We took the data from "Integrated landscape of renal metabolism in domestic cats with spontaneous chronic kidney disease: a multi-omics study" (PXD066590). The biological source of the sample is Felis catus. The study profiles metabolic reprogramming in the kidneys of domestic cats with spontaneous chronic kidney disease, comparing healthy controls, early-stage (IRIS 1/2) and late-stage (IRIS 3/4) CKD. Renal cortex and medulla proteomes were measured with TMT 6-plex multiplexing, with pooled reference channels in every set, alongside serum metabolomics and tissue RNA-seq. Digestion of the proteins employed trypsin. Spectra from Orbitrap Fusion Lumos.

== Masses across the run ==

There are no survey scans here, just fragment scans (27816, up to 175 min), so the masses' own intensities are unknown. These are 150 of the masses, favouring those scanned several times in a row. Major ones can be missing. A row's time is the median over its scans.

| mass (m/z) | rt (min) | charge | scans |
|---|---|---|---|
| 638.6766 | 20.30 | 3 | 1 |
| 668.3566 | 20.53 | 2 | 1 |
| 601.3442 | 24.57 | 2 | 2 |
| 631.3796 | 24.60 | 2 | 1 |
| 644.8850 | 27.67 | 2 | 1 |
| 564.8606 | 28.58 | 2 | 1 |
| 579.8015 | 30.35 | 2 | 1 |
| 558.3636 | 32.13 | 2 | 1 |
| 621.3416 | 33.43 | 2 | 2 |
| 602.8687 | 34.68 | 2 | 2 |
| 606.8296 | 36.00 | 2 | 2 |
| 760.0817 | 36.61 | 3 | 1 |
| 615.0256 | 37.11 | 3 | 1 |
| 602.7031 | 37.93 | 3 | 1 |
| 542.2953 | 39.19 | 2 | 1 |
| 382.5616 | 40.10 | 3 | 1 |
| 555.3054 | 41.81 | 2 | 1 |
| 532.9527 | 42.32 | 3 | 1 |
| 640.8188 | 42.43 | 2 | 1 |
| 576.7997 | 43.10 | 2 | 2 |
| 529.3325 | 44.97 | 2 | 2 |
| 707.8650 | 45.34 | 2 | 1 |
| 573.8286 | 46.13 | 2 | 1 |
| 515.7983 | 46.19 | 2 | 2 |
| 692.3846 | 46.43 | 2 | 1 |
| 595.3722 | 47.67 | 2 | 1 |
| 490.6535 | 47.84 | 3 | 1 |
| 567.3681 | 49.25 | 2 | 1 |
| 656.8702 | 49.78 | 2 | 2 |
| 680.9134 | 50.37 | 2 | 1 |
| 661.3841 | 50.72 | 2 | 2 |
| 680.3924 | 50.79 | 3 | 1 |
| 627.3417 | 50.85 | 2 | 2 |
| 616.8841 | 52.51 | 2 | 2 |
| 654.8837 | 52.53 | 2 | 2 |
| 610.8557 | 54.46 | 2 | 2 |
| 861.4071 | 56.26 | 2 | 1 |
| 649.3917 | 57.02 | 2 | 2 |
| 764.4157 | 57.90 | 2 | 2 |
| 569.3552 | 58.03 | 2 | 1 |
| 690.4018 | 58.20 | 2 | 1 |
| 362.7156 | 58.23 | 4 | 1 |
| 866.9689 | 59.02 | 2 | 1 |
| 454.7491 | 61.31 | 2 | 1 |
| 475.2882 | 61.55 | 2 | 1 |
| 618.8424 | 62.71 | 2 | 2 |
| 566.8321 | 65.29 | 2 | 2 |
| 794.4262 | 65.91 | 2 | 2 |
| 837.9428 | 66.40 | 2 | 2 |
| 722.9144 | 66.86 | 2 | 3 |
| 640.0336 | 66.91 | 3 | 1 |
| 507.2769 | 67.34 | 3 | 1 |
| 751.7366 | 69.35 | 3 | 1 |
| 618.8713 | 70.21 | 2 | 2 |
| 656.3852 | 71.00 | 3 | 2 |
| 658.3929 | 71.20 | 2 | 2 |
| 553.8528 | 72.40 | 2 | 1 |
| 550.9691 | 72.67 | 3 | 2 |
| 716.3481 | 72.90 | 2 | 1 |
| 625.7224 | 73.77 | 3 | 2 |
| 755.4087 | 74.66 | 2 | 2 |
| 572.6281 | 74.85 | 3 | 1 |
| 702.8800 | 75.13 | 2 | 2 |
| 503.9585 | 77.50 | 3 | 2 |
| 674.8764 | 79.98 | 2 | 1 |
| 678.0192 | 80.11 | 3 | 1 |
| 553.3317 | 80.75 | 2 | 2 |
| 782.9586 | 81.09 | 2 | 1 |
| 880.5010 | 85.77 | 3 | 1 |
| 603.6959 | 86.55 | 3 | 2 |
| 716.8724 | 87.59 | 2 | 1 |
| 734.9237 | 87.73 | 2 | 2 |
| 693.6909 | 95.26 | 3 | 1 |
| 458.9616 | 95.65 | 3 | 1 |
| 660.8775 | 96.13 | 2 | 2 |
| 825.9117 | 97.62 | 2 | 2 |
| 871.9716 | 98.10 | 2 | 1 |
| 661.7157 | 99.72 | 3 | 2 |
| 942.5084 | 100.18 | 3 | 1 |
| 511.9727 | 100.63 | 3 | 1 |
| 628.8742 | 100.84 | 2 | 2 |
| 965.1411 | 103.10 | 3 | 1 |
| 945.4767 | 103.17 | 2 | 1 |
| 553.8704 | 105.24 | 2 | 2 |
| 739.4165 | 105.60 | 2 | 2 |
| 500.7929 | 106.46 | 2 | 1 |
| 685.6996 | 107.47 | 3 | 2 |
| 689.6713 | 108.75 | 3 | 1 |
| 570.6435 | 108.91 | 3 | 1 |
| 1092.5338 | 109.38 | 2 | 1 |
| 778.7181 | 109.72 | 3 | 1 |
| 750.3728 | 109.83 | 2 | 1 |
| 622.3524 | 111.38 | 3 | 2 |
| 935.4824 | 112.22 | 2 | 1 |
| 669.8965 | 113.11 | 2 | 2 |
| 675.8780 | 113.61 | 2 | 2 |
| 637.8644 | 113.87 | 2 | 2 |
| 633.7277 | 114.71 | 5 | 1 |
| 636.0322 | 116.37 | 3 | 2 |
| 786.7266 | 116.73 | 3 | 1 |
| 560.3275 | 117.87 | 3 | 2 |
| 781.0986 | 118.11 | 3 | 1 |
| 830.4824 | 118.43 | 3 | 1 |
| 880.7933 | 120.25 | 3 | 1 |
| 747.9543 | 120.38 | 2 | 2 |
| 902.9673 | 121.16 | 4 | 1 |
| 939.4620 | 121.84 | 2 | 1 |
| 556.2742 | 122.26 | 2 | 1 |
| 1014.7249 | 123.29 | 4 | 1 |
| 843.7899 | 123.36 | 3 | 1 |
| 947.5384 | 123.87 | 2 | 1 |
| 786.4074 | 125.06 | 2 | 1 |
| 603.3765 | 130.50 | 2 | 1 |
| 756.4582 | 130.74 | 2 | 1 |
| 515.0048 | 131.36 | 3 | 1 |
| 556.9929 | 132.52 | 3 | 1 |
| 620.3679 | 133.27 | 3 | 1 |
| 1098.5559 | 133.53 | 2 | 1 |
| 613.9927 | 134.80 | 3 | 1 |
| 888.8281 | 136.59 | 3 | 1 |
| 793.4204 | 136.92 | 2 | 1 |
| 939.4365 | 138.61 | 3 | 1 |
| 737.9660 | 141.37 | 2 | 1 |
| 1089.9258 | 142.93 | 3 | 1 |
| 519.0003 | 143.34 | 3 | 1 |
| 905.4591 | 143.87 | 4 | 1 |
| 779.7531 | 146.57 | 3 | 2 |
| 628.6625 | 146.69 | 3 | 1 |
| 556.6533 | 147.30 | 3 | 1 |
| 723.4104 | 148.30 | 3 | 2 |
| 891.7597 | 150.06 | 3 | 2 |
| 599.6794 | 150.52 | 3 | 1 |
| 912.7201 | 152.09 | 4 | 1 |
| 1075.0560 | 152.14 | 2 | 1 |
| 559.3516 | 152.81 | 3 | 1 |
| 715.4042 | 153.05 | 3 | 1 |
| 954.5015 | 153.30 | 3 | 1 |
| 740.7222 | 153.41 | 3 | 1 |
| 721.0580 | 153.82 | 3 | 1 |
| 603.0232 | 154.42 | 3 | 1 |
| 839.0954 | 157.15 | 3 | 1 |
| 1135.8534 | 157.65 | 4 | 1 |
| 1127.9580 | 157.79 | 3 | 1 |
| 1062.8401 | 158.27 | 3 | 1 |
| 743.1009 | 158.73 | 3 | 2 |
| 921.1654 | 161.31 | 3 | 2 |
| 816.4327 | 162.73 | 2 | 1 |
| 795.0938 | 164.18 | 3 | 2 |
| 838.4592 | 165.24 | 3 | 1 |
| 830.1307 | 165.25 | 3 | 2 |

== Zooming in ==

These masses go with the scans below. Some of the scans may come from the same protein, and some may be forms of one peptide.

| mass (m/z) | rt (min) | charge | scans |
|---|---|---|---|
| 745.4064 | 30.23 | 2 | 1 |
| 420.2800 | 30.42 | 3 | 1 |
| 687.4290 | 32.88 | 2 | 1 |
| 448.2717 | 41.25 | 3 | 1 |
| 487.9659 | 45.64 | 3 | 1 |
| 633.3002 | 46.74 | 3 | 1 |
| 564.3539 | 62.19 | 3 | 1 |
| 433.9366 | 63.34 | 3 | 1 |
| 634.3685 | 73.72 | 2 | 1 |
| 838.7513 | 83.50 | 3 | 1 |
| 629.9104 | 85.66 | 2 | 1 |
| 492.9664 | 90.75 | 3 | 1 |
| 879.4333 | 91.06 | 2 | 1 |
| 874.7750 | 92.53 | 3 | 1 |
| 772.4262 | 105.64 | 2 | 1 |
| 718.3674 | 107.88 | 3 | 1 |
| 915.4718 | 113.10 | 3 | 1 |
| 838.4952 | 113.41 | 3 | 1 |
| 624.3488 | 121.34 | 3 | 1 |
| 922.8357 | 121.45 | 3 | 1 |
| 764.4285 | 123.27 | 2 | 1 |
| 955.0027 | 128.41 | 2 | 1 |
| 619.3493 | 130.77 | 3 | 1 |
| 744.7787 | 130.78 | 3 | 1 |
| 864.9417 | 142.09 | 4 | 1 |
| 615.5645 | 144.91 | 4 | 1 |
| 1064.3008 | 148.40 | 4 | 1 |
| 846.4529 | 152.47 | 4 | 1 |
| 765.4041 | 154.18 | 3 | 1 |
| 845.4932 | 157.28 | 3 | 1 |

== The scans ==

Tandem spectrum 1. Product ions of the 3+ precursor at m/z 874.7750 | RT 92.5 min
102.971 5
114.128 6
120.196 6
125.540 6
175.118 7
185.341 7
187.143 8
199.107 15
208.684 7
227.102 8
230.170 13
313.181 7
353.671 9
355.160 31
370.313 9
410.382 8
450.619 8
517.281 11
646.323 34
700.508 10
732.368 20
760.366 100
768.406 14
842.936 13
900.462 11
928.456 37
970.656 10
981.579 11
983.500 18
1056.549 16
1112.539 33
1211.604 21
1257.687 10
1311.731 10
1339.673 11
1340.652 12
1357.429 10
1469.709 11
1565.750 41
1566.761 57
Suggested sequence: unidentified

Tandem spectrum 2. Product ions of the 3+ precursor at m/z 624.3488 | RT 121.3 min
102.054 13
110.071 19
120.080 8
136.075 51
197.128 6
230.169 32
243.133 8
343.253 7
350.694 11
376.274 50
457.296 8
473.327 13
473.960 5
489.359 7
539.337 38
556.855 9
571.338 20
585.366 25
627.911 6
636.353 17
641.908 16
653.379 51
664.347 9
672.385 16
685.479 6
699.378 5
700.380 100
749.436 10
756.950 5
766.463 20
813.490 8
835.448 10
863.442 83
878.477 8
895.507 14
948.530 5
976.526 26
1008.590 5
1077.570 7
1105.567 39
Suggested sequence: [+229.1629]-LNNEYLELNYK[+229.1629]
Confidence: 99%
From: Neprilysin (MME, A0ABI7WS94)
Ions assigned: 376.274 is y1, 539.337 is y2, 653.379 is y3, 766.463 is y4, 895.507 is y5, 1008.590 is y6, 343.253 is b1, 457.296 is b2, 571.338 is b3, 700.380 is b4, 863.442 is b5, 976.526 is b6, 1105.567 is b7, 636.353 is y3-NH3, 749.436 is y4-NH3, 878.477 is y5-NH3, 672.385 is a4, 835.448 is a5, 948.530 is a6, 1077.570 is a7, 243.133 is LE internal, 102.054 is immonium E, 136.075 is immonium Y, 230.169 is tag ion

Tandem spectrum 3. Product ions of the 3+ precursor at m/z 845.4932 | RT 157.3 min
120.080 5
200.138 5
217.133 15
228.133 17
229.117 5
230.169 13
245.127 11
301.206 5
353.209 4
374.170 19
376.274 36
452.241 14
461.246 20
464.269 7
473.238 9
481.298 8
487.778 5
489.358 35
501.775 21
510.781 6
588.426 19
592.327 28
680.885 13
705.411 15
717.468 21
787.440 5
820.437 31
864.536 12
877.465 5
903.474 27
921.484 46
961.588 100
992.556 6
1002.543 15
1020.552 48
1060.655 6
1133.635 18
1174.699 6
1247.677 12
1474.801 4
Suggested sequence: [+229.1629]-AYQIDTVINLNVPFEVIK[+229.1629]
Confidence: 99%
From: GTP:AMP phosphotransferase AK3, mitochondrial (AK3, A0ABI7WSE2)
Ions assigned: 376.274 is y1, 489.358 is y2, 588.426 is y3, 717.468 is y4, 864.536 is y5, 961.588 is y6, 481.298 is y6++, 1060.655 is y7, 1174.699 is y8, 301.206 is b1, 464.269 is b2, 592.327 is b3, 705.411 is b4, 820.437 is b5, 921.484 is b6, 1020.552 is b7, 1133.635 is b8, 1247.677 is b9, 1474.801 is b11, 903.474 is b6-H2O, 1002.543 is b7-H2O, 992.556 is a7, 200.138 is IN-CO internal, 217.133 is PF-CO internal, 228.133 is IN internal, 229.117 is ID internal, 245.127 is PF internal, 374.170 is PFE internal, 473.238 is VPFE internal, 120.080 is immonium F, 230.169 is tag ion

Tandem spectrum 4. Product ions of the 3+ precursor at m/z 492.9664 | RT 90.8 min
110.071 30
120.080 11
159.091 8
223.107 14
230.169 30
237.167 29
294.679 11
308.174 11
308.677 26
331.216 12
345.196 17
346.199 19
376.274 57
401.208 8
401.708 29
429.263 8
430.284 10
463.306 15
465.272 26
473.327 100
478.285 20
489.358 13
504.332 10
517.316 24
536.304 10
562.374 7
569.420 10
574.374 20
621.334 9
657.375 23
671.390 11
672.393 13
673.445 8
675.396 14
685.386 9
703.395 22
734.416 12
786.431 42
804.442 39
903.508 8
Suggested sequence: [+229.1629]-TVSWTVTPK[+229.1629]
Confidence: 99%
From: Pregnancy zone protein-like (PZP, A0ABI7YCX2)
Ions assigned: 376.274 is y1, 473.327 is y2, 237.167 is y2++, 574.374 is y3, 673.445 is y4, 331.216 is b1, 430.284 is b2, 517.316 is b3, 703.395 is b4, 804.442 is b5, 903.508 is b6, 685.386 is b4-H2O, 786.431 is b5-H2O, 675.396 is a4, 159.091 is immonium W, 230.169 is tag ion

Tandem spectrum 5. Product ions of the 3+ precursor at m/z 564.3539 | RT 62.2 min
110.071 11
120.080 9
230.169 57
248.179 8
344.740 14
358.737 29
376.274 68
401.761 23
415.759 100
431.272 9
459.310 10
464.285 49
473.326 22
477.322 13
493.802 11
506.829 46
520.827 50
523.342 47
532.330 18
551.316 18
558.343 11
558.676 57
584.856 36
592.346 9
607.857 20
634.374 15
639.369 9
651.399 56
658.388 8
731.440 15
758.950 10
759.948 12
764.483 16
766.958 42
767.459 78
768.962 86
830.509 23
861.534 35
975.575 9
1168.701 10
Suggested sequence: [+229.1629]-K[+229.1629]ENPLQFK[+229.1629]
Confidence: 99%
From: FERM domain-containing protein (EZR, A0ABI7YAT5)
Ions assigned: 376.274 is y1, 523.342 is y2, 651.399 is y3, 764.483 is y4, 861.534 is y5, 431.272 is y5++, 975.575 is y6, 358.737 is b2++, 830.509 is b3, 415.759 is b3++, 464.285 is b4++, 520.827 is b5++, 1168.701 is b6, 584.856 is b6++, 658.388 is b7++, 634.374 is y3-NH3, 558.343 is precursor-H2O+++, 558.676 is precursor-NH3+++, 120.080 is immonium F, 230.169 is tag ion

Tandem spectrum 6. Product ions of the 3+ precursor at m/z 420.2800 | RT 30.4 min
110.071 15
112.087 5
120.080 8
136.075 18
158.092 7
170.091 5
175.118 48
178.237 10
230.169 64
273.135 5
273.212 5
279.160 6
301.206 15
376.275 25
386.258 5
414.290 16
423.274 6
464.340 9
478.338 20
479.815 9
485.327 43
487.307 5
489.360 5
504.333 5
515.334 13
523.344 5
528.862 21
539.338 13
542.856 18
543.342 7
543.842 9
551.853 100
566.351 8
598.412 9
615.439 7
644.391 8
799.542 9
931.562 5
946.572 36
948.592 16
Suggested sequence: [+229.1629]-ALAIK[+229.1629]ER
Confidence: 99%
From: Neprilysin (MME, A0ABI7WS94)
Ions assigned: 175.118 is y1, 423.274 is y5++, 479.815 is y6++, 301.206 is b1, 414.290 is b2, 485.327 is b3, 598.412 is b4, 478.338 is b5++, 542.856 is b6++, 158.092 is y1-NH3, 644.391 is y3-NH3, 273.212 is a1, 112.087 is immonium R-NH3, 230.169 is tag ion

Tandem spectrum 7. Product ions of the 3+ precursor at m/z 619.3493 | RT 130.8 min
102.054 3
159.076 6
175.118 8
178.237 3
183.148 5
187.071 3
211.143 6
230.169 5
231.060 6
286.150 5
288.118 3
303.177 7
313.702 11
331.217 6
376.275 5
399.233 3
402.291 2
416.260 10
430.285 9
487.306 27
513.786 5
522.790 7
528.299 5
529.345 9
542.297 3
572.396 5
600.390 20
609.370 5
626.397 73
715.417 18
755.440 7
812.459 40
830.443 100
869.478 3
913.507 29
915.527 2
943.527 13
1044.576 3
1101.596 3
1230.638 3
Suggested sequence: [+229.1629]-TVGIDDLTGEPLIQR
Confidence: 99%
From: GTP:AMP phosphotransferase AK3, mitochondrial (AK3, A0ABI7WSE2)
Ions assigned: 175.118 is y1, 303.177 is y2, 416.260 is y3, 529.345 is y4, 626.397 is y5, 313.702 is y5++, 755.440 is y6, 812.459 is y7, 913.507 is y8, 331.217 is b1, 430.285 is b2, 487.306 is b3, 600.390 is b4, 715.417 is b5, 830.443 is b6, 943.527 is b7, 1044.576 is b8, 1101.596 is b9, 1230.638 is b10, 286.150 is y2-NH3, 399.233 is y3-NH3, 609.370 is y5-NH3, 402.291 is a2, 572.396 is a4, 915.527 is a7, 159.076 is TG internal, 183.148 is PL-CO internal, 187.071 is GE internal, 211.143 is PL internal, 231.060 is DD internal, 288.118 is TGE internal, 102.054 is immonium E, 230.169 is tag ion

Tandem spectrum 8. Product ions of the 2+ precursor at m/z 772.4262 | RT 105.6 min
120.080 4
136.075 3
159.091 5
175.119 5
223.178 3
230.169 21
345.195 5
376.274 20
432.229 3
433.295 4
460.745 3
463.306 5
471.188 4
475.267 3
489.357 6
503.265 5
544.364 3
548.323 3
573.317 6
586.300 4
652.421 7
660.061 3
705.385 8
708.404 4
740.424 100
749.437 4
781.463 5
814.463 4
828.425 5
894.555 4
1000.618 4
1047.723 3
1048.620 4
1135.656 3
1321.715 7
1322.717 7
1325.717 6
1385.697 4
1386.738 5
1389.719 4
Suggested sequence: [+229.1629]-DSAM[+15.9949]LEYLK[+229.1629]
Confidence: 99%
From: FERM domain-containing protein (EZR, A0ABI7YAT5)
Ions assigned: 376.274 is y1, 489.357 is y2, 652.421 is y3, 781.463 is y4, 894.555 is y5, 345.195 is b1, 432.229 is b2, 503.265 is b3, 1048.620 is y7-CH4SO, 1135.656 is y8-CH4SO, 586.300 is b4-CH4SO, 828.425 is b6-CH4SO, 475.267 is a3, 740.424 is precursor-CH4SO++, 136.075 is immonium Y, 230.169 is tag ion

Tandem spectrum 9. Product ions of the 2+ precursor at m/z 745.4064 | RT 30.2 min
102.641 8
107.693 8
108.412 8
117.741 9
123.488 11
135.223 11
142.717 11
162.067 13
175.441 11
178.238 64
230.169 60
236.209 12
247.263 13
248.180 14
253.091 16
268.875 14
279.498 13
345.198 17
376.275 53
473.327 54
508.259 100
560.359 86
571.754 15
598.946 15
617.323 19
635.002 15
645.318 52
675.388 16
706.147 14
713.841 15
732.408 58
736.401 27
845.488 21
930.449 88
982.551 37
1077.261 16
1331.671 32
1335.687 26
Suggested sequence: [+229.1629]-YDHLGDSPK[+229.1629]
Confidence: 99%
From: NADH-ubiquinone oxidoreductase 75 kDa subunit, mitochondrial (NDUFS1, A0ABI7ZB33)
Ions assigned: 376.275 is y1, 473.327 is y2, 560.359 is y3, 675.388 is y4, 732.408 is y5, 845.488 is y6, 982.551 is y7, 508.259 is b2, 645.318 is b3, 930.449 is b6, 617.323 is a3, 736.401 is precursor-H2O++, 253.091 is DH internal, 230.169 is tag ion

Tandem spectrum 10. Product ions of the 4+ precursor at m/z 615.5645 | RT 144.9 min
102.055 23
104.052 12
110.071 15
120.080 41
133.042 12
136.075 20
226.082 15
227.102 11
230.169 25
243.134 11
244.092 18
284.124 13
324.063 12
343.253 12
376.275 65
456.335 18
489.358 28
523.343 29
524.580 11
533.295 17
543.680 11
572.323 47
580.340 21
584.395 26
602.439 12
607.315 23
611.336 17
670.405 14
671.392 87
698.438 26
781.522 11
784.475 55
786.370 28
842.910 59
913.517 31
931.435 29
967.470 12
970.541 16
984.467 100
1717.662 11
Suggested sequence: [+229.1629]-LIQNMDATAEPC[+57.0215]TDFFK[+229.1629]
Confidence: 90%
From: Neprilysin (MME, A0ABI7WS94)
Ions assigned: 376.275 is y1, 523.343 is y2, 670.405 is y3, 343.253 is b1, 456.335 is b2, 584.395 is b3, 698.438 is b4, 102.055 is immonium E, 104.052 is immonium M, 120.080 is immonium F, 133.042 is immonium C(cam), 230.169 is tag ion

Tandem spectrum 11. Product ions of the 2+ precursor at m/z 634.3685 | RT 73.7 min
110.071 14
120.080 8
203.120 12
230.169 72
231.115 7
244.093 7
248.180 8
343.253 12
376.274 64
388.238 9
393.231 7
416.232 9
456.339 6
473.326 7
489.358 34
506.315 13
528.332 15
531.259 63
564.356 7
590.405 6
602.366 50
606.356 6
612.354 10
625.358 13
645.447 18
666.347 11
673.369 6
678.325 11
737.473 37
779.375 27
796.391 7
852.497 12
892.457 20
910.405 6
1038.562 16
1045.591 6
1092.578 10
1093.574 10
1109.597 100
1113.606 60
Suggested sequence: [+229.1629]-GEDFTLK[+229.1629]
Confidence: 99%
From: Pregnancy zone protein-like (PZP, A0ABI7YCX2)
Ions assigned: 376.274 is y1, 489.358 is y2, 590.405 is y3, 737.473 is y4, 852.497 is y5, 416.232 is b2, 531.259 is b3, 678.325 is b4, 779.375 is b5, 892.457 is b6, 388.238 is a2, 625.358 is precursor-H2O++, 120.080 is immonium F, 230.169 is tag ion

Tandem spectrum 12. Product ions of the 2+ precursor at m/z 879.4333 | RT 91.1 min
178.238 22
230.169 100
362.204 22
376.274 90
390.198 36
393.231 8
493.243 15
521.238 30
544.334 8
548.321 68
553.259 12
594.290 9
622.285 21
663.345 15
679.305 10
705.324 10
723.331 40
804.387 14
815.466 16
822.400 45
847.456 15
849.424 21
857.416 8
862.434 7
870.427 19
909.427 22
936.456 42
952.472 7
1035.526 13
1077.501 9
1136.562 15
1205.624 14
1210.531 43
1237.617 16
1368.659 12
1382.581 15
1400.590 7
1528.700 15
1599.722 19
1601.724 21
Suggested sequence: [+229.1629]-C[+57.0215]MTTVSWDGDK[+229.1629]
Confidence: 99%
From: Cytosolic fatty-acid binding proteins domain-containing protein (RBP1, A0ABI7XRT8)
Ions assigned: 376.274 is y1, 548.321 is y3, 663.345 is y4, 849.424 is y5, 936.456 is y6, 1035.526 is y7, 1136.562 is y8, 1237.617 is y9, 1368.659 is y10, 390.198 is b1, 521.238 is b2, 622.285 is b3, 723.331 is b4, 822.400 is b5, 909.427 is b6, 1210.531 is b8, 1382.581 is b10, 705.324 is b4-H2O, 804.387 is b5-H2O, 1077.501 is b7-H2O, 362.204 is a1, 493.243 is a2, 594.290 is a3, 870.427 is precursor-H2O++, 230.169 is tag ion

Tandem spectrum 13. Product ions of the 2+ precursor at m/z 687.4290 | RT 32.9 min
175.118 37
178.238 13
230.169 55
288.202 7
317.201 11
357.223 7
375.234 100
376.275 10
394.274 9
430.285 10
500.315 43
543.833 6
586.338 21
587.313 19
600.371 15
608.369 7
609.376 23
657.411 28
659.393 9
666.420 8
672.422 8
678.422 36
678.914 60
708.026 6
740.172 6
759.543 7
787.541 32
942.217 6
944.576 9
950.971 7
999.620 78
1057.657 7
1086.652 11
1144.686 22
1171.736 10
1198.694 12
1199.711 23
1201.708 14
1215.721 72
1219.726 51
Suggested sequence: [+229.1629]-SLK[+229.1629]PDSLR
Confidence: 99%
From: NADP-dependent oxidoreductase domain-containing protein (A0ABI7ZPU9)
Ions assigned: 175.118 is y1, 288.202 is y2, 375.234 is y3, 587.313 is y5, 944.576 is y6, 1057.657 is y7, 317.201 is b1, 430.285 is b2, 787.541 is b3, 999.620 is b5, 500.315 is b5++, 1086.652 is b6, 543.833 is b6++, 600.371 is b7++, 357.223 is y3-H2O, 759.543 is a3, 678.422 is precursor-H2O++, 678.914 is precursor-NH3++, 230.169 is tag ion

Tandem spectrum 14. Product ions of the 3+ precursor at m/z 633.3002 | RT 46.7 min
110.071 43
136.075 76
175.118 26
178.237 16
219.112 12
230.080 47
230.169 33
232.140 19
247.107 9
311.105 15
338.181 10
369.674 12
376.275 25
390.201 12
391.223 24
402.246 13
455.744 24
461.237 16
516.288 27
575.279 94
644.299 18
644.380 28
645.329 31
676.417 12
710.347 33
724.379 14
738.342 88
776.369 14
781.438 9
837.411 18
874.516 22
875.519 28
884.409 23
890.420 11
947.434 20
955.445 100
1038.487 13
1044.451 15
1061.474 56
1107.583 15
Suggested sequence: [+229.1629]-C[+57.0215]ANYVNGNMENAVGR
Confidence: 99%
From: Neprilysin (MME, A0ABI7WS94)
Ions assigned: 175.118 is y1, 232.140 is y2, 402.246 is y4, 516.288 is y5, 645.329 is y6, 776.369 is y7, 890.420 is y8, 947.434 is y9, 1061.474 is y10, 390.201 is b1, 461.237 is b2, 575.279 is b3, 738.342 is b4, 837.411 is b5, 1044.451 is y10-NH3, 710.347 is a4, 136.075 is immonium Y, 230.169 is tag ion

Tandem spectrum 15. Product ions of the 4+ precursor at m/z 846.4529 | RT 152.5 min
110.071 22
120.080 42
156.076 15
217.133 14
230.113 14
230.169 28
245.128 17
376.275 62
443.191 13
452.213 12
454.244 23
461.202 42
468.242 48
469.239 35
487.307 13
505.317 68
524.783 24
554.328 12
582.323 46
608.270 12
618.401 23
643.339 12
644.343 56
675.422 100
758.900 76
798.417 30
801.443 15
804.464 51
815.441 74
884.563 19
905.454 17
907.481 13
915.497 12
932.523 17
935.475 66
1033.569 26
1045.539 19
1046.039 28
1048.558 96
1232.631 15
Suggested sequence: [+229.1629]-DGIEPGHIPGTVNIPFTDFLTQEGLEK[+229.1629]
Confidence: 99%
From: Sulfurtransferase (A0ABI7XSB2)
Ions assigned: 376.275 is y1, 505.317 is y2, 618.401 is y3, 675.422 is y4, 804.464 is y5, 932.523 is y6, 1033.569 is y7, 644.343 is b4, 798.417 is b6, 935.475 is b7, 468.242 is b7++, 1048.558 is b8, 524.783 is b8++, 758.900 is b13++, 815.441 is b14++, 1045.539 is b18++, 915.497 is y6-NH3, 643.339 is b11-H2O++, 487.307 is a3, 907.481 is a7, 217.133 is PF-CO internal, 230.113 is TQ internal, 245.128 is PF internal, 461.202 is PFTD internal, 469.239 is PGTVN internal, 582.323 is PGTVNI internal, 608.270 is PFTDF internal, 110.071 is immonium H, 120.080 is immonium F, 230.169 is tag ion, 1046.039 is b18++ isotope

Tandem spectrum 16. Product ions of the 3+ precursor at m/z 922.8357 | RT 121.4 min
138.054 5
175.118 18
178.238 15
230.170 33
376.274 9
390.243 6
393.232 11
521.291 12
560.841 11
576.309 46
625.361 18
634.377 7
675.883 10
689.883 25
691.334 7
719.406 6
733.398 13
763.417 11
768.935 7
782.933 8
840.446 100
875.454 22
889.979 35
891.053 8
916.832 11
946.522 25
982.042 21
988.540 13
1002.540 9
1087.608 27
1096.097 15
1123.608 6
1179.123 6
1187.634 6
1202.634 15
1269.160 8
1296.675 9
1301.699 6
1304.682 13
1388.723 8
Suggested sequence: [+229.1629]-YQLEK[+229.1629]EESVDVLAIDNTSVR
Confidence: 99%
From: Methylmalonyl-CoA mutase, mitochondrial (MMUT, A0ABI7YG47)
Ions assigned: 175.118 is y1, 576.309 is y5, 691.334 is y6, 875.454 is y8, 988.540 is y9, 1087.608 is y10, 1202.634 is y11, 1301.699 is y12, 1388.723 is y13, 1002.540 is y16++, 1123.608 is y18++, 1187.634 is y19++, 393.232 is b1, 521.291 is b2, 634.377 is b3, 763.417 is b4, 560.841 is b5++, 625.361 is b6++, 689.883 is b7++, 733.398 is b8++, 782.933 is b9++, 840.446 is b10++, 889.979 is b11++, 946.522 is b12++, 982.042 is b13++, 1096.097 is b15++, 1179.123 is y19-NH3++, 916.832 is precursor-H2O+++, 230.170 is tag ion

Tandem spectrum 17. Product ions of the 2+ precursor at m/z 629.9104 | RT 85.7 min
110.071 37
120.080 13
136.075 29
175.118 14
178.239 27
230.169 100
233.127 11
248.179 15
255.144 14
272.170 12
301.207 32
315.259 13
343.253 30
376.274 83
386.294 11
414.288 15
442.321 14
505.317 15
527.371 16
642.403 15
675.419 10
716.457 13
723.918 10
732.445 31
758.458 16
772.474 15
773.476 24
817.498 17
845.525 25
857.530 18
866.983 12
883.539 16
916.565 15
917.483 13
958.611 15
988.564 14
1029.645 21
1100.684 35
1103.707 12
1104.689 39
Suggested sequence: [+229.1629]-AILGAVEK[+229.1629]
Confidence: 75%
Could also be: [+229.1629]-LALLNEK[+229.1629] 25%
Another sequence also explains some of the peaks.
From: Single-pass membrane protein with coiled-coil domains 3 (SMCO3, A0ABI7ZVH3), if the peptide is right
Ions assigned for the leading candidate: 376.274 is y1, 505.317 is y2, 675.419 is y4, 732.445 is y5, 845.525 is y6, 958.611 is y7, 301.207 is b1, 414.288 is b2, 527.371 is b3, 883.539 is b7, 386.294 is a2, 230.169 is tag ion

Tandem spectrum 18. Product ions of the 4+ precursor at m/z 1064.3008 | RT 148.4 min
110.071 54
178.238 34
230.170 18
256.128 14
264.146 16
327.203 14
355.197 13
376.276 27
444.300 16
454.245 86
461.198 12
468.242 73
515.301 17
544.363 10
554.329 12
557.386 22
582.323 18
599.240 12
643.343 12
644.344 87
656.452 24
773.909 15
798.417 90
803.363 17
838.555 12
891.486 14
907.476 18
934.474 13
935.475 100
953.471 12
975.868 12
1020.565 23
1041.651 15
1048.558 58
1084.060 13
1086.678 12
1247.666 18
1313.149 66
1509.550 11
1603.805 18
Relative to scan 15, this peptide measures about 871.39 Da heavier. Shared peaks include scan 15's b4, b6, b7, b7++ and b8. Moved by the same mass: scan 15's y1 to 1247.666 (y8 here).
Suggested sequence: [+229.1629]-DGIEPGHIPGTVNIPFTDFLTQEGLEK[+229.1629]SPEEIC[+57.0215]R
Confidence: 90%
From: Sulfurtransferase (A0ABI7XSB2)
Ions assigned: 803.363 is y6, 1247.666 is y8, 773.909 is y11++, 1313.149 is y20++, 1603.805 is y26++, 515.301 is b3, 644.344 is b4, 798.417 is b6, 935.475 is b7, 468.242 is b7++, 1048.558 is b8, 643.343 is b11-H2O++, 907.476 is a7, 1020.565 is a8, 256.128 is PGT internal, 327.203 is VNI internal, 355.197 is PGTV internal, 461.198 is PFTD internal, 582.323 is PGTVNI internal, 110.071 is immonium H, 230.170 is tag ion

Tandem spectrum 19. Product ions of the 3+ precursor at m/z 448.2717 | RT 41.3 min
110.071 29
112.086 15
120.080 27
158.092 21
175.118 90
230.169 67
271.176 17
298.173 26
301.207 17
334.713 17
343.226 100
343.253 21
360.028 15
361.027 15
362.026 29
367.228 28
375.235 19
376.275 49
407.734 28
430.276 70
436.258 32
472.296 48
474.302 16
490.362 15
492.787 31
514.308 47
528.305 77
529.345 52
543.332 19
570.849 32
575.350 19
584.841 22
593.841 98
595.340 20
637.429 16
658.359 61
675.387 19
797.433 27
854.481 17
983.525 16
Suggested sequence: [+229.1629]-LEADRVAALR
Confidence: 99%
From: FERM domain-containing protein (EZR, A0ABI7YAT5)
Ions assigned: 175.118 is y1, 430.276 is y4, 529.345 is y5, 343.226 is y6++, 436.258 is y8++, 343.253 is b1, 472.296 is b2, 543.332 is b3, 658.359 is b4, 407.734 is b5++, 492.787 is b7++, 528.305 is b8++, 584.841 is b9++, 158.092 is y1-NH3, 271.176 is y2-NH3, 334.713 is y6-NH3++, 854.481 is y8-NH3, 983.525 is y9-NH3, 797.433 is b5-NH3, 112.086 is immonium R-NH3, 230.169 is tag ion

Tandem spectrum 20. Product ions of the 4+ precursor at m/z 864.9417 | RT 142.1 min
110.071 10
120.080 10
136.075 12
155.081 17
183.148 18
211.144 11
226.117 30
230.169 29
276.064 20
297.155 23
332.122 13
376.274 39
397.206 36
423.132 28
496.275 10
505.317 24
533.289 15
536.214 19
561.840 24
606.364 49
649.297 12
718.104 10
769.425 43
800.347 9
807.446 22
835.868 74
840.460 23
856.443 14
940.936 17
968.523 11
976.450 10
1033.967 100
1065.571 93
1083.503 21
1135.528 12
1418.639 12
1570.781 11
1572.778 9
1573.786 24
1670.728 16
Suggested sequence: DC[+57.0215]FIIYQGHHGDVGAPIADVILPGAAYTEK[+229.1629]
Confidence: 99%
From: NADH-ubiquinone oxidoreductase 75 kDa subunit, mitochondrial (NDUFS1, A0ABI7ZB33)
Ions assigned: 376.274 is y1, 505.317 is y2, 606.364 is y3, 769.425 is y4, 840.460 is y5, 968.523 is y7, 1065.571 is y8, 533.289 is y8++, 276.064 is b2, 423.132 is b3, 536.214 is b4, 649.297 is b5, 800.347 is b14++, 1670.728 is b15, 835.868 is b15++, 940.936 is b17++, 976.450 is b18++, 1033.967 is b19++, 1083.503 is b20++, 155.081 is PG internal, 183.148 is PI-CO internal, 211.144 is PI internal, 226.117 is GAP internal, 297.155 is PGAA internal, 397.206 is PIAD internal, 496.275 is PIADV internal, 110.071 is immonium H, 120.080 is immonium F, 136.075 is immonium Y, 230.169 is tag ion

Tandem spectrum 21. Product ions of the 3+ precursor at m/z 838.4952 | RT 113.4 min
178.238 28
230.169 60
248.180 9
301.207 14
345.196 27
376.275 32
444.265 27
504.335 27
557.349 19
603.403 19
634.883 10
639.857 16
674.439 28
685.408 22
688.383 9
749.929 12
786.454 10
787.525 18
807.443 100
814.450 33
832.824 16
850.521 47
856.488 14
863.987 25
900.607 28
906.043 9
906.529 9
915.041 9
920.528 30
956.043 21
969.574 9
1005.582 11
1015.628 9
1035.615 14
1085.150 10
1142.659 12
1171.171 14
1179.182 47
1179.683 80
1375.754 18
Suggested sequence: [+229.1629]-DVLQEPK[+229.1629]TEDIIAVQK[+229.1629]
Confidence: 99%
From: Neprilysin (MME, A0ABI7WS94)
Ions assigned: 376.275 is y1, 504.335 is y2, 603.403 is y3, 674.439 is y4, 787.525 is y5, 900.607 is y6, 1015.628 is y7, 850.521 is y11++, 915.041 is y12++, 1035.615 is y14++, 1085.150 is y15++, 345.196 is b1, 444.265 is b2, 557.349 is b3, 685.408 is b4, 814.450 is b5, 634.883 is b7++, 749.929 is b9++, 807.443 is b10++, 863.987 is b11++, 920.528 is b12++, 956.043 is b13++, 1005.582 is b14++, 906.043 is y12-H2O++, 906.529 is y12-NH3++, 786.454 is a5, 832.824 is precursor-NH3+++, 230.169 is tag ion

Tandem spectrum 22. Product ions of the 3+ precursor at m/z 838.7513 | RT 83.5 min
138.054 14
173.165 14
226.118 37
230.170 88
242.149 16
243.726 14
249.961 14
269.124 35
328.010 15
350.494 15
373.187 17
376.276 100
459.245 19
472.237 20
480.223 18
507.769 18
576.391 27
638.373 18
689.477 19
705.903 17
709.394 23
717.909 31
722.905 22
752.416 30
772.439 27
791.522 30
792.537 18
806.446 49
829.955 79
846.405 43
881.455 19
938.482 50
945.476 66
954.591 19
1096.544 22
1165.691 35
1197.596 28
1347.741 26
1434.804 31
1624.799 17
Suggested sequence: not identified

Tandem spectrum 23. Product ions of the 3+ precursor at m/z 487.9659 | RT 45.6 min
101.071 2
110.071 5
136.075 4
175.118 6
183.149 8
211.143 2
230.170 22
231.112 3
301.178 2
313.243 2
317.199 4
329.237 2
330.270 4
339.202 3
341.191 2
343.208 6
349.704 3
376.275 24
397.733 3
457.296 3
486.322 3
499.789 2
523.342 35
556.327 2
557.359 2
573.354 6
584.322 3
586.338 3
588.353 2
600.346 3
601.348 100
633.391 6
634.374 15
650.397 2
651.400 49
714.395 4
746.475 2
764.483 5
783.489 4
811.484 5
Relative to scan 5, the neutral mass is about 229.16 Da lighter. The peaks in common include that scan's y1, y2, y3 and y4. Moved by the same mass, divided by the ion's charge: scan 5's b3 to 601.348, b3++ to 301.178, b4++ to 349.704.
Suggested sequence: [+229.1629]-KENPLQFK[+229.1629]
Confidence: 60%
Could also be: K[+229.1629]ENPLQFK[+229.1629] 25%
Same sequence; the site is what is uncertain.
From: FERM domain-containing protein (EZR, A0ABI7YAT5)
Ions assigned for the leading candidate: 376.275 is y1, 523.342 is y2, 651.400 is y3, 764.483 is y4, 601.348 is b3, 301.178 is b3++, 349.704 is b4++, 811.484 is b5, 633.391 is y3-H2O, 634.374 is y3-NH3, 746.475 is y4-H2O, 584.322 is b3-NH3, 341.191 is b4-NH3++, 397.733 is b5-NH3++, 330.270 is a1, 573.354 is a3, 783.489 is a5, 183.149 is PL-CO internal, 211.143 is PL internal, 339.202 is PLQ internal, 101.071 is immonium Q, 230.170 is tag ion

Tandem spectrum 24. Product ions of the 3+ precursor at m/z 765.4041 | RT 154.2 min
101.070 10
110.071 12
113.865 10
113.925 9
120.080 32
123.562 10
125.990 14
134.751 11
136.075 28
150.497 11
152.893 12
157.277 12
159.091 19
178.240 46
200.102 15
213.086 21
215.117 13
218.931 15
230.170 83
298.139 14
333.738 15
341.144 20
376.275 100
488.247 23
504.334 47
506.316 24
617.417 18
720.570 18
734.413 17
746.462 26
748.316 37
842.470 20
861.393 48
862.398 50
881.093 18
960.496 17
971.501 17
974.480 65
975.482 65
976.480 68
Suggested sequence: [+229.1629]-ENC[+57.0215]DIIIQAMMEIQK[+229.1629]
Confidence: 99%
From: Single-pass membrane protein with coiled-coil domains 3 (SMCO3, A0ABI7ZVH3)
Ions assigned: 376.275 is y1, 504.334 is y2, 617.417 is y3, 746.462 is y4, 748.316 is b4, 861.393 is b5, 974.480 is b6, 101.070 is immonium Q, 230.170 is tag ion, 862.398 is b5 isotope, 975.482 is b6 isotope, 976.480 is b6 2nd isotope

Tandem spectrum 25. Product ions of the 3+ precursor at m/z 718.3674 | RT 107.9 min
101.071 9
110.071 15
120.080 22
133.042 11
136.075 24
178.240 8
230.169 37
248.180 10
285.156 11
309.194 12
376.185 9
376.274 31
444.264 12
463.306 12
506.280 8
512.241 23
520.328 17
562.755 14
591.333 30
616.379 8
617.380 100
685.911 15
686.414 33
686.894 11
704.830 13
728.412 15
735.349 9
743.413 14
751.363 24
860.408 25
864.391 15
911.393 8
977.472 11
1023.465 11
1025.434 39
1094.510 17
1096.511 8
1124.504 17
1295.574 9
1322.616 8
Suggested sequence: [+229.1629]-DVFC[+57.0215]C[+57.0215]NVGNLQPGSK[+229.1629]
Confidence: 99%
From: von Willebrand factor A domain containing 5A (VWA5A, A0ABI7Z450)
Ions assigned: 376.274 is y1, 463.306 is y2, 520.328 is y3, 617.380 is y4, 309.194 is y4++, 444.264 is b2, 591.333 is b3, 751.363 is b4, 911.393 is b5, 1025.434 is b6, 1124.504 is b7, 1295.574 is b9, 728.412 is y5-NH3, 1096.511 is a7, 285.156 is GNL internal, 101.071 is immonium Q, 120.080 is immonium F, 133.042 is immonium C(cam), 230.169 is tag ion

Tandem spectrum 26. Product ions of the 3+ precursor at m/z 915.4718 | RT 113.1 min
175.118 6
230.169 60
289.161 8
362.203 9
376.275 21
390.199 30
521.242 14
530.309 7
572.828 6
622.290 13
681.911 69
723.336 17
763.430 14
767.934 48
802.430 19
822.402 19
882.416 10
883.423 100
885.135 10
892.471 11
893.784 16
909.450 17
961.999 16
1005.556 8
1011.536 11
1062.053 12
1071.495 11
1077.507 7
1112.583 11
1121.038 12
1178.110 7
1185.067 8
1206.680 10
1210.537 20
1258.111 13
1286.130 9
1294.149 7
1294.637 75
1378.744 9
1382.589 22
Relative to scan 12, the neutral mass is about 986.54 Da heavier. Shared peaks include that scan's b1, b2, b3, b4, b5, b8, b10 and y1.
Suggested sequence: [+229.1629]-C[+57.0215]MTTVSWDGDK[+229.1629]LEC[+57.0215]VQK[+229.1629]
Confidence: 99%
From: Cytosolic fatty-acid binding proteins domain-containing protein (RBP1, A0ABI7XRT8)
Ions assigned: 376.275 is y1, 763.430 is y4, 892.471 is y5, 1005.556 is y6, 681.911 is y7++, 767.934 is y9++, 961.999 is y12++, 1011.536 is y13++, 1062.053 is y14++, 1112.583 is y15++, 1178.110 is y16++, 390.199 is b1, 521.242 is b2, 622.290 is b3, 723.336 is b4, 822.402 is b5, 1210.537 is b8, 1382.589 is b10, 1071.495 is b14++, 1121.038 is b15++, 1185.067 is b16++, 1077.507 is b7-H2O, 362.203 is a1, 530.309 is GDK[+229.1629] internal, 230.169 is tag ion

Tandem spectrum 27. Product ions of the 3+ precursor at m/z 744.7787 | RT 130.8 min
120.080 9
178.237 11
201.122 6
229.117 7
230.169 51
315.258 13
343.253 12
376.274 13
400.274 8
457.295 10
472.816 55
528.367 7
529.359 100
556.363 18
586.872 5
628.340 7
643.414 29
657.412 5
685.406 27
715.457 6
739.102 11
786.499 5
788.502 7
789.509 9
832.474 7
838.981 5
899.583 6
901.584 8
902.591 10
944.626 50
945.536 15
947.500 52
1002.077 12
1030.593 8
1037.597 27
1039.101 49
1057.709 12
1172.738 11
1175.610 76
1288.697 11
Suggested sequence: not identified

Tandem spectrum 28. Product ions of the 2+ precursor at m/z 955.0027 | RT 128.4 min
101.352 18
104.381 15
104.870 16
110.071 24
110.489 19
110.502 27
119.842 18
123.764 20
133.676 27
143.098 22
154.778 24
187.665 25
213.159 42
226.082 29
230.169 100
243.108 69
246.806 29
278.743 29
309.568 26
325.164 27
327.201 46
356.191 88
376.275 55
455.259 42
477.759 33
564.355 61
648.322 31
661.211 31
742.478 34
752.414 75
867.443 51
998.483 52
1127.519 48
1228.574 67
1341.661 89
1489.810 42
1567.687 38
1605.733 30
Suggested sequence: VINQILTEMDGMSTK[+229.1629]
Confidence: 99%
From: Transitional endoplasmic reticulum ATPase (VCP, A0ABI7XMA1)
Ions assigned: 376.275 is y1, 564.355 is y3, 752.414 is y5, 867.443 is y6, 998.483 is y7, 1127.519 is y8, 1228.574 is y9, 1341.661 is y10, 213.159 is b2, 327.201 is b3, 455.259 is b4, 243.108 is NQ internal, 356.191 is INQ internal, 230.169 is tag ion

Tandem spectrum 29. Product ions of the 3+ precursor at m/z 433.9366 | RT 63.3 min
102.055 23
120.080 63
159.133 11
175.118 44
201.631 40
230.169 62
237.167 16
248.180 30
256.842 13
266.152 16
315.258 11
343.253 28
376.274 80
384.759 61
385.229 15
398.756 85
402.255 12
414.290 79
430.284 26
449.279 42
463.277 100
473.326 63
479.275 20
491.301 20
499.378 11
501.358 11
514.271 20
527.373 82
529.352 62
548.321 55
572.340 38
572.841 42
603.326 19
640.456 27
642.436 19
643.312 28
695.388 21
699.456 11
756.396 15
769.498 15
Suggested sequence: [+229.1629]-IALLEEARR
Confidence: 99%
From: FERM domain-containing protein (EZR, A0ABI7YAT5)
Ions assigned: 175.118 is y1, 402.255 is y3, 201.631 is y3++, 266.152 is y4++, 479.275 is y8++, 343.253 is b1, 414.290 is b2, 527.373 is b3, 640.456 is b4, 769.498 is b5, 385.229 is y3-NH3, 514.271 is y4-NH3, 643.312 is y5-NH3, 756.396 is y6-NH3, 315.258 is a1, 499.378 is a3, 102.055 is immonium E, 230.169 is tag ion

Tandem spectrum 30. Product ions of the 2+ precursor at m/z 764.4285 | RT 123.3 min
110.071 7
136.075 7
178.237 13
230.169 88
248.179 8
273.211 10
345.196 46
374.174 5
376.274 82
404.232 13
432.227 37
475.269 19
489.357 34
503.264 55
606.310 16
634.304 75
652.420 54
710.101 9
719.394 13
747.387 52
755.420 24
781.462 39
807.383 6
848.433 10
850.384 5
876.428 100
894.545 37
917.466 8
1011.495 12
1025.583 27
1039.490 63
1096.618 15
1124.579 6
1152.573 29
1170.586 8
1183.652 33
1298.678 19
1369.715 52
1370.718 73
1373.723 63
Compared with scan 8, the neutral mass is about 16.00 Da lighter. Shared peaks include scan 8's b1, b2, b3, y1, y2, y3, y4 and y5.
Suggested sequence: [+229.1629]-DSAMLEYLK[+229.1629]
Confidence: 99%
From: FERM domain-containing protein (EZR, A0ABI7YAT5)
Ions assigned: 376.274 is y1, 489.357 is y2, 652.420 is y3, 781.462 is y4, 894.545 is y5, 1025.583 is y6, 1096.618 is y7, 1183.652 is y8, 345.196 is b1, 432.227 is b2, 503.264 is b3, 634.304 is b4, 747.387 is b5, 876.428 is b6, 1039.490 is b7, 1152.573 is b8, 404.232 is a2, 475.269 is a3, 606.310 is a4, 719.394 is a5, 848.433 is a6, 1011.495 is a7, 1124.579 is a8, 755.420 is precursor-H2O++, 374.174 is MLE internal, 136.075 is immonium Y, 230.169 is tag ion

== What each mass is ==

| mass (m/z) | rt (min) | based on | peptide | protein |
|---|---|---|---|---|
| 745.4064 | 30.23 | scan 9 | [+229.1629]-YDHLGDSPK[+229.1629] | NDUFS1 |
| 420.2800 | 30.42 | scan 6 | [+229.1629]-ALAIK[+229.1629]ER | MME |
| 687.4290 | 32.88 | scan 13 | [+229.1629]-SLK[+229.1629]PDSLR | NADP-dependent oxidoreductase domain-containing protein (A0ABI7ZPU9) |
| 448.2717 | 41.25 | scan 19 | [+229.1629]-LEADRVAALR | EZR |
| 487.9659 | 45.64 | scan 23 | [+229.1629]-KENPLQFK[+229.1629] (site uncertain) | EZR |
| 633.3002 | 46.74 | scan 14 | [+229.1629]-C[+57.0215]ANYVNGNMENAVGR | MME |
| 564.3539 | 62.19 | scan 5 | [+229.1629]-K[+229.1629]ENPLQFK[+229.1629] | EZR |
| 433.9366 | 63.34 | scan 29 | [+229.1629]-IALLEEARR | EZR |
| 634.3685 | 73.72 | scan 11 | [+229.1629]-GEDFTLK[+229.1629] | PZP |
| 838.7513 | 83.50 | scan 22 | unlabelled | - |
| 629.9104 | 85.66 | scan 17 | [+229.1629]-AILGAVEK[+229.1629] (uncertain) | SMCO3, if the peptide is right |
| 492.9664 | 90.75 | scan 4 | [+229.1629]-TVSWTVTPK[+229.1629] | PZP |
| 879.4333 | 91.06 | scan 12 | [+229.1629]-C[+57.0215]MTTVSWDGDK[+229.1629] | RBP1 |
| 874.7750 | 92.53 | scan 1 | unlabelled | - |
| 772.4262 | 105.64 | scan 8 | [+229.1629]-DSAM[+15.9949]LEYLK[+229.1629] | EZR |
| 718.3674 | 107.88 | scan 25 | [+229.1629]-DVFC[+57.0215]C[+57.0215]NVGNLQPGSK[+229.1629] | VWA5A |
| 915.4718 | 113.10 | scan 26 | [+229.1629]-C[+57.0215]MTTVSWDGDK[+229.1629]LEC[+57.0215]VQK[+229.1629] | RBP1 |
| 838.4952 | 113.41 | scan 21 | [+229.1629]-DVLQEPK[+229.1629]TEDIIAVQK[+229.1629] | MME |
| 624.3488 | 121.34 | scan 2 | [+229.1629]-LNNEYLELNYK[+229.1629] | MME |
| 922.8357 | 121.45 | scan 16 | [+229.1629]-YQLEK[+229.1629]EESVDVLAIDNTSVR | MMUT |
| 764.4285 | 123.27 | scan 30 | [+229.1629]-DSAMLEYLK[+229.1629] | EZR |
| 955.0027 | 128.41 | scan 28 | VINQILTEMDGMSTK[+229.1629] | VCP |
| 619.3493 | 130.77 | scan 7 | [+229.1629]-TVGIDDLTGEPLIQR | AK3 |
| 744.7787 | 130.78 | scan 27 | unlabelled | - |
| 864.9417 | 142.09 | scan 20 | DC[+57.0215]FIIYQGHHGDVGAPIADVILPGAAYTEK[+229.1629] | NDUFS1 |
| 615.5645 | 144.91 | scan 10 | [+229.1629]-LIQNMDATAEPC[+57.0215]TDFFK[+229.1629] | MME |
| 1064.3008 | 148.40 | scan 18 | [+229.1629]-DGIEPGHIPGTVNIPFTDFLTQEGLEK[+229.1629]SPEEIC[+57.0215]R | Sulfurtransferase (A0ABI7XSB2) |
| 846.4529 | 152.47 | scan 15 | [+229.1629]-DGIEPGHIPGTVNIPFTDFLTQEGLEK[+229.1629] | Sulfurtransferase (A0ABI7XSB2) |
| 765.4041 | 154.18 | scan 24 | [+229.1629]-ENC[+57.0215]DIIIQAMMEIQK[+229.1629] | SMCO3 |
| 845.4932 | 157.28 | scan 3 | [+229.1629]-AYQIDTVINLNVPFEVIK[+229.1629] | AK3 |

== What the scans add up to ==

- Scans 2, 6, 10, 14 and 21: 5 peptides of Neprilysin (MME, A0ABI7WS94). These scans cover residues 68-84, 119-134, 410-424, 472-478 and 492-502 of its 749 residues.
- Scans 3 and 7: 2 peptides of GTP:AMP phosphotransferase AK3, mitochondrial (AK3, A0ABI7WSE2). These scans cover residues 105-122 and 147-161 of its 227 residues.
- Scans 4 and 11: 2 peptides of Pregnancy zone protein-like (PZP, A0ABI7YCX2). These scans cover residues 812-818 and 862-870 of its 1485 residues.
- Scans 5, 8, 19, 23, 29 and 30: 4 peptides of FERM domain-containing protein (EZR, A0ABI7YAT5). These scans cover residues 72-79, 185-193, 389-398 and 428-436 of its 586 residues.
- Scans 9 and 20: 2 peptides of NADH-ubiquinone oxidoreductase 75 kDa subunit, mitochondrial (NDUFS1, A0ABI7ZB33). These scans cover residues 406-414 and 527-556 of its 691 residues.
- Scans 12 and 26: 2 peptides of Cytosolic fatty-acid binding proteins domain-containing protein (RBP1, A0ABI7XRT8). These scans cover residues 83-99 of its 135 residues.
- Scans 15 and 18: 2 peptides of Sulfurtransferase (A0ABI7XSB2). These scans cover residues 504-537 of its 603 residues.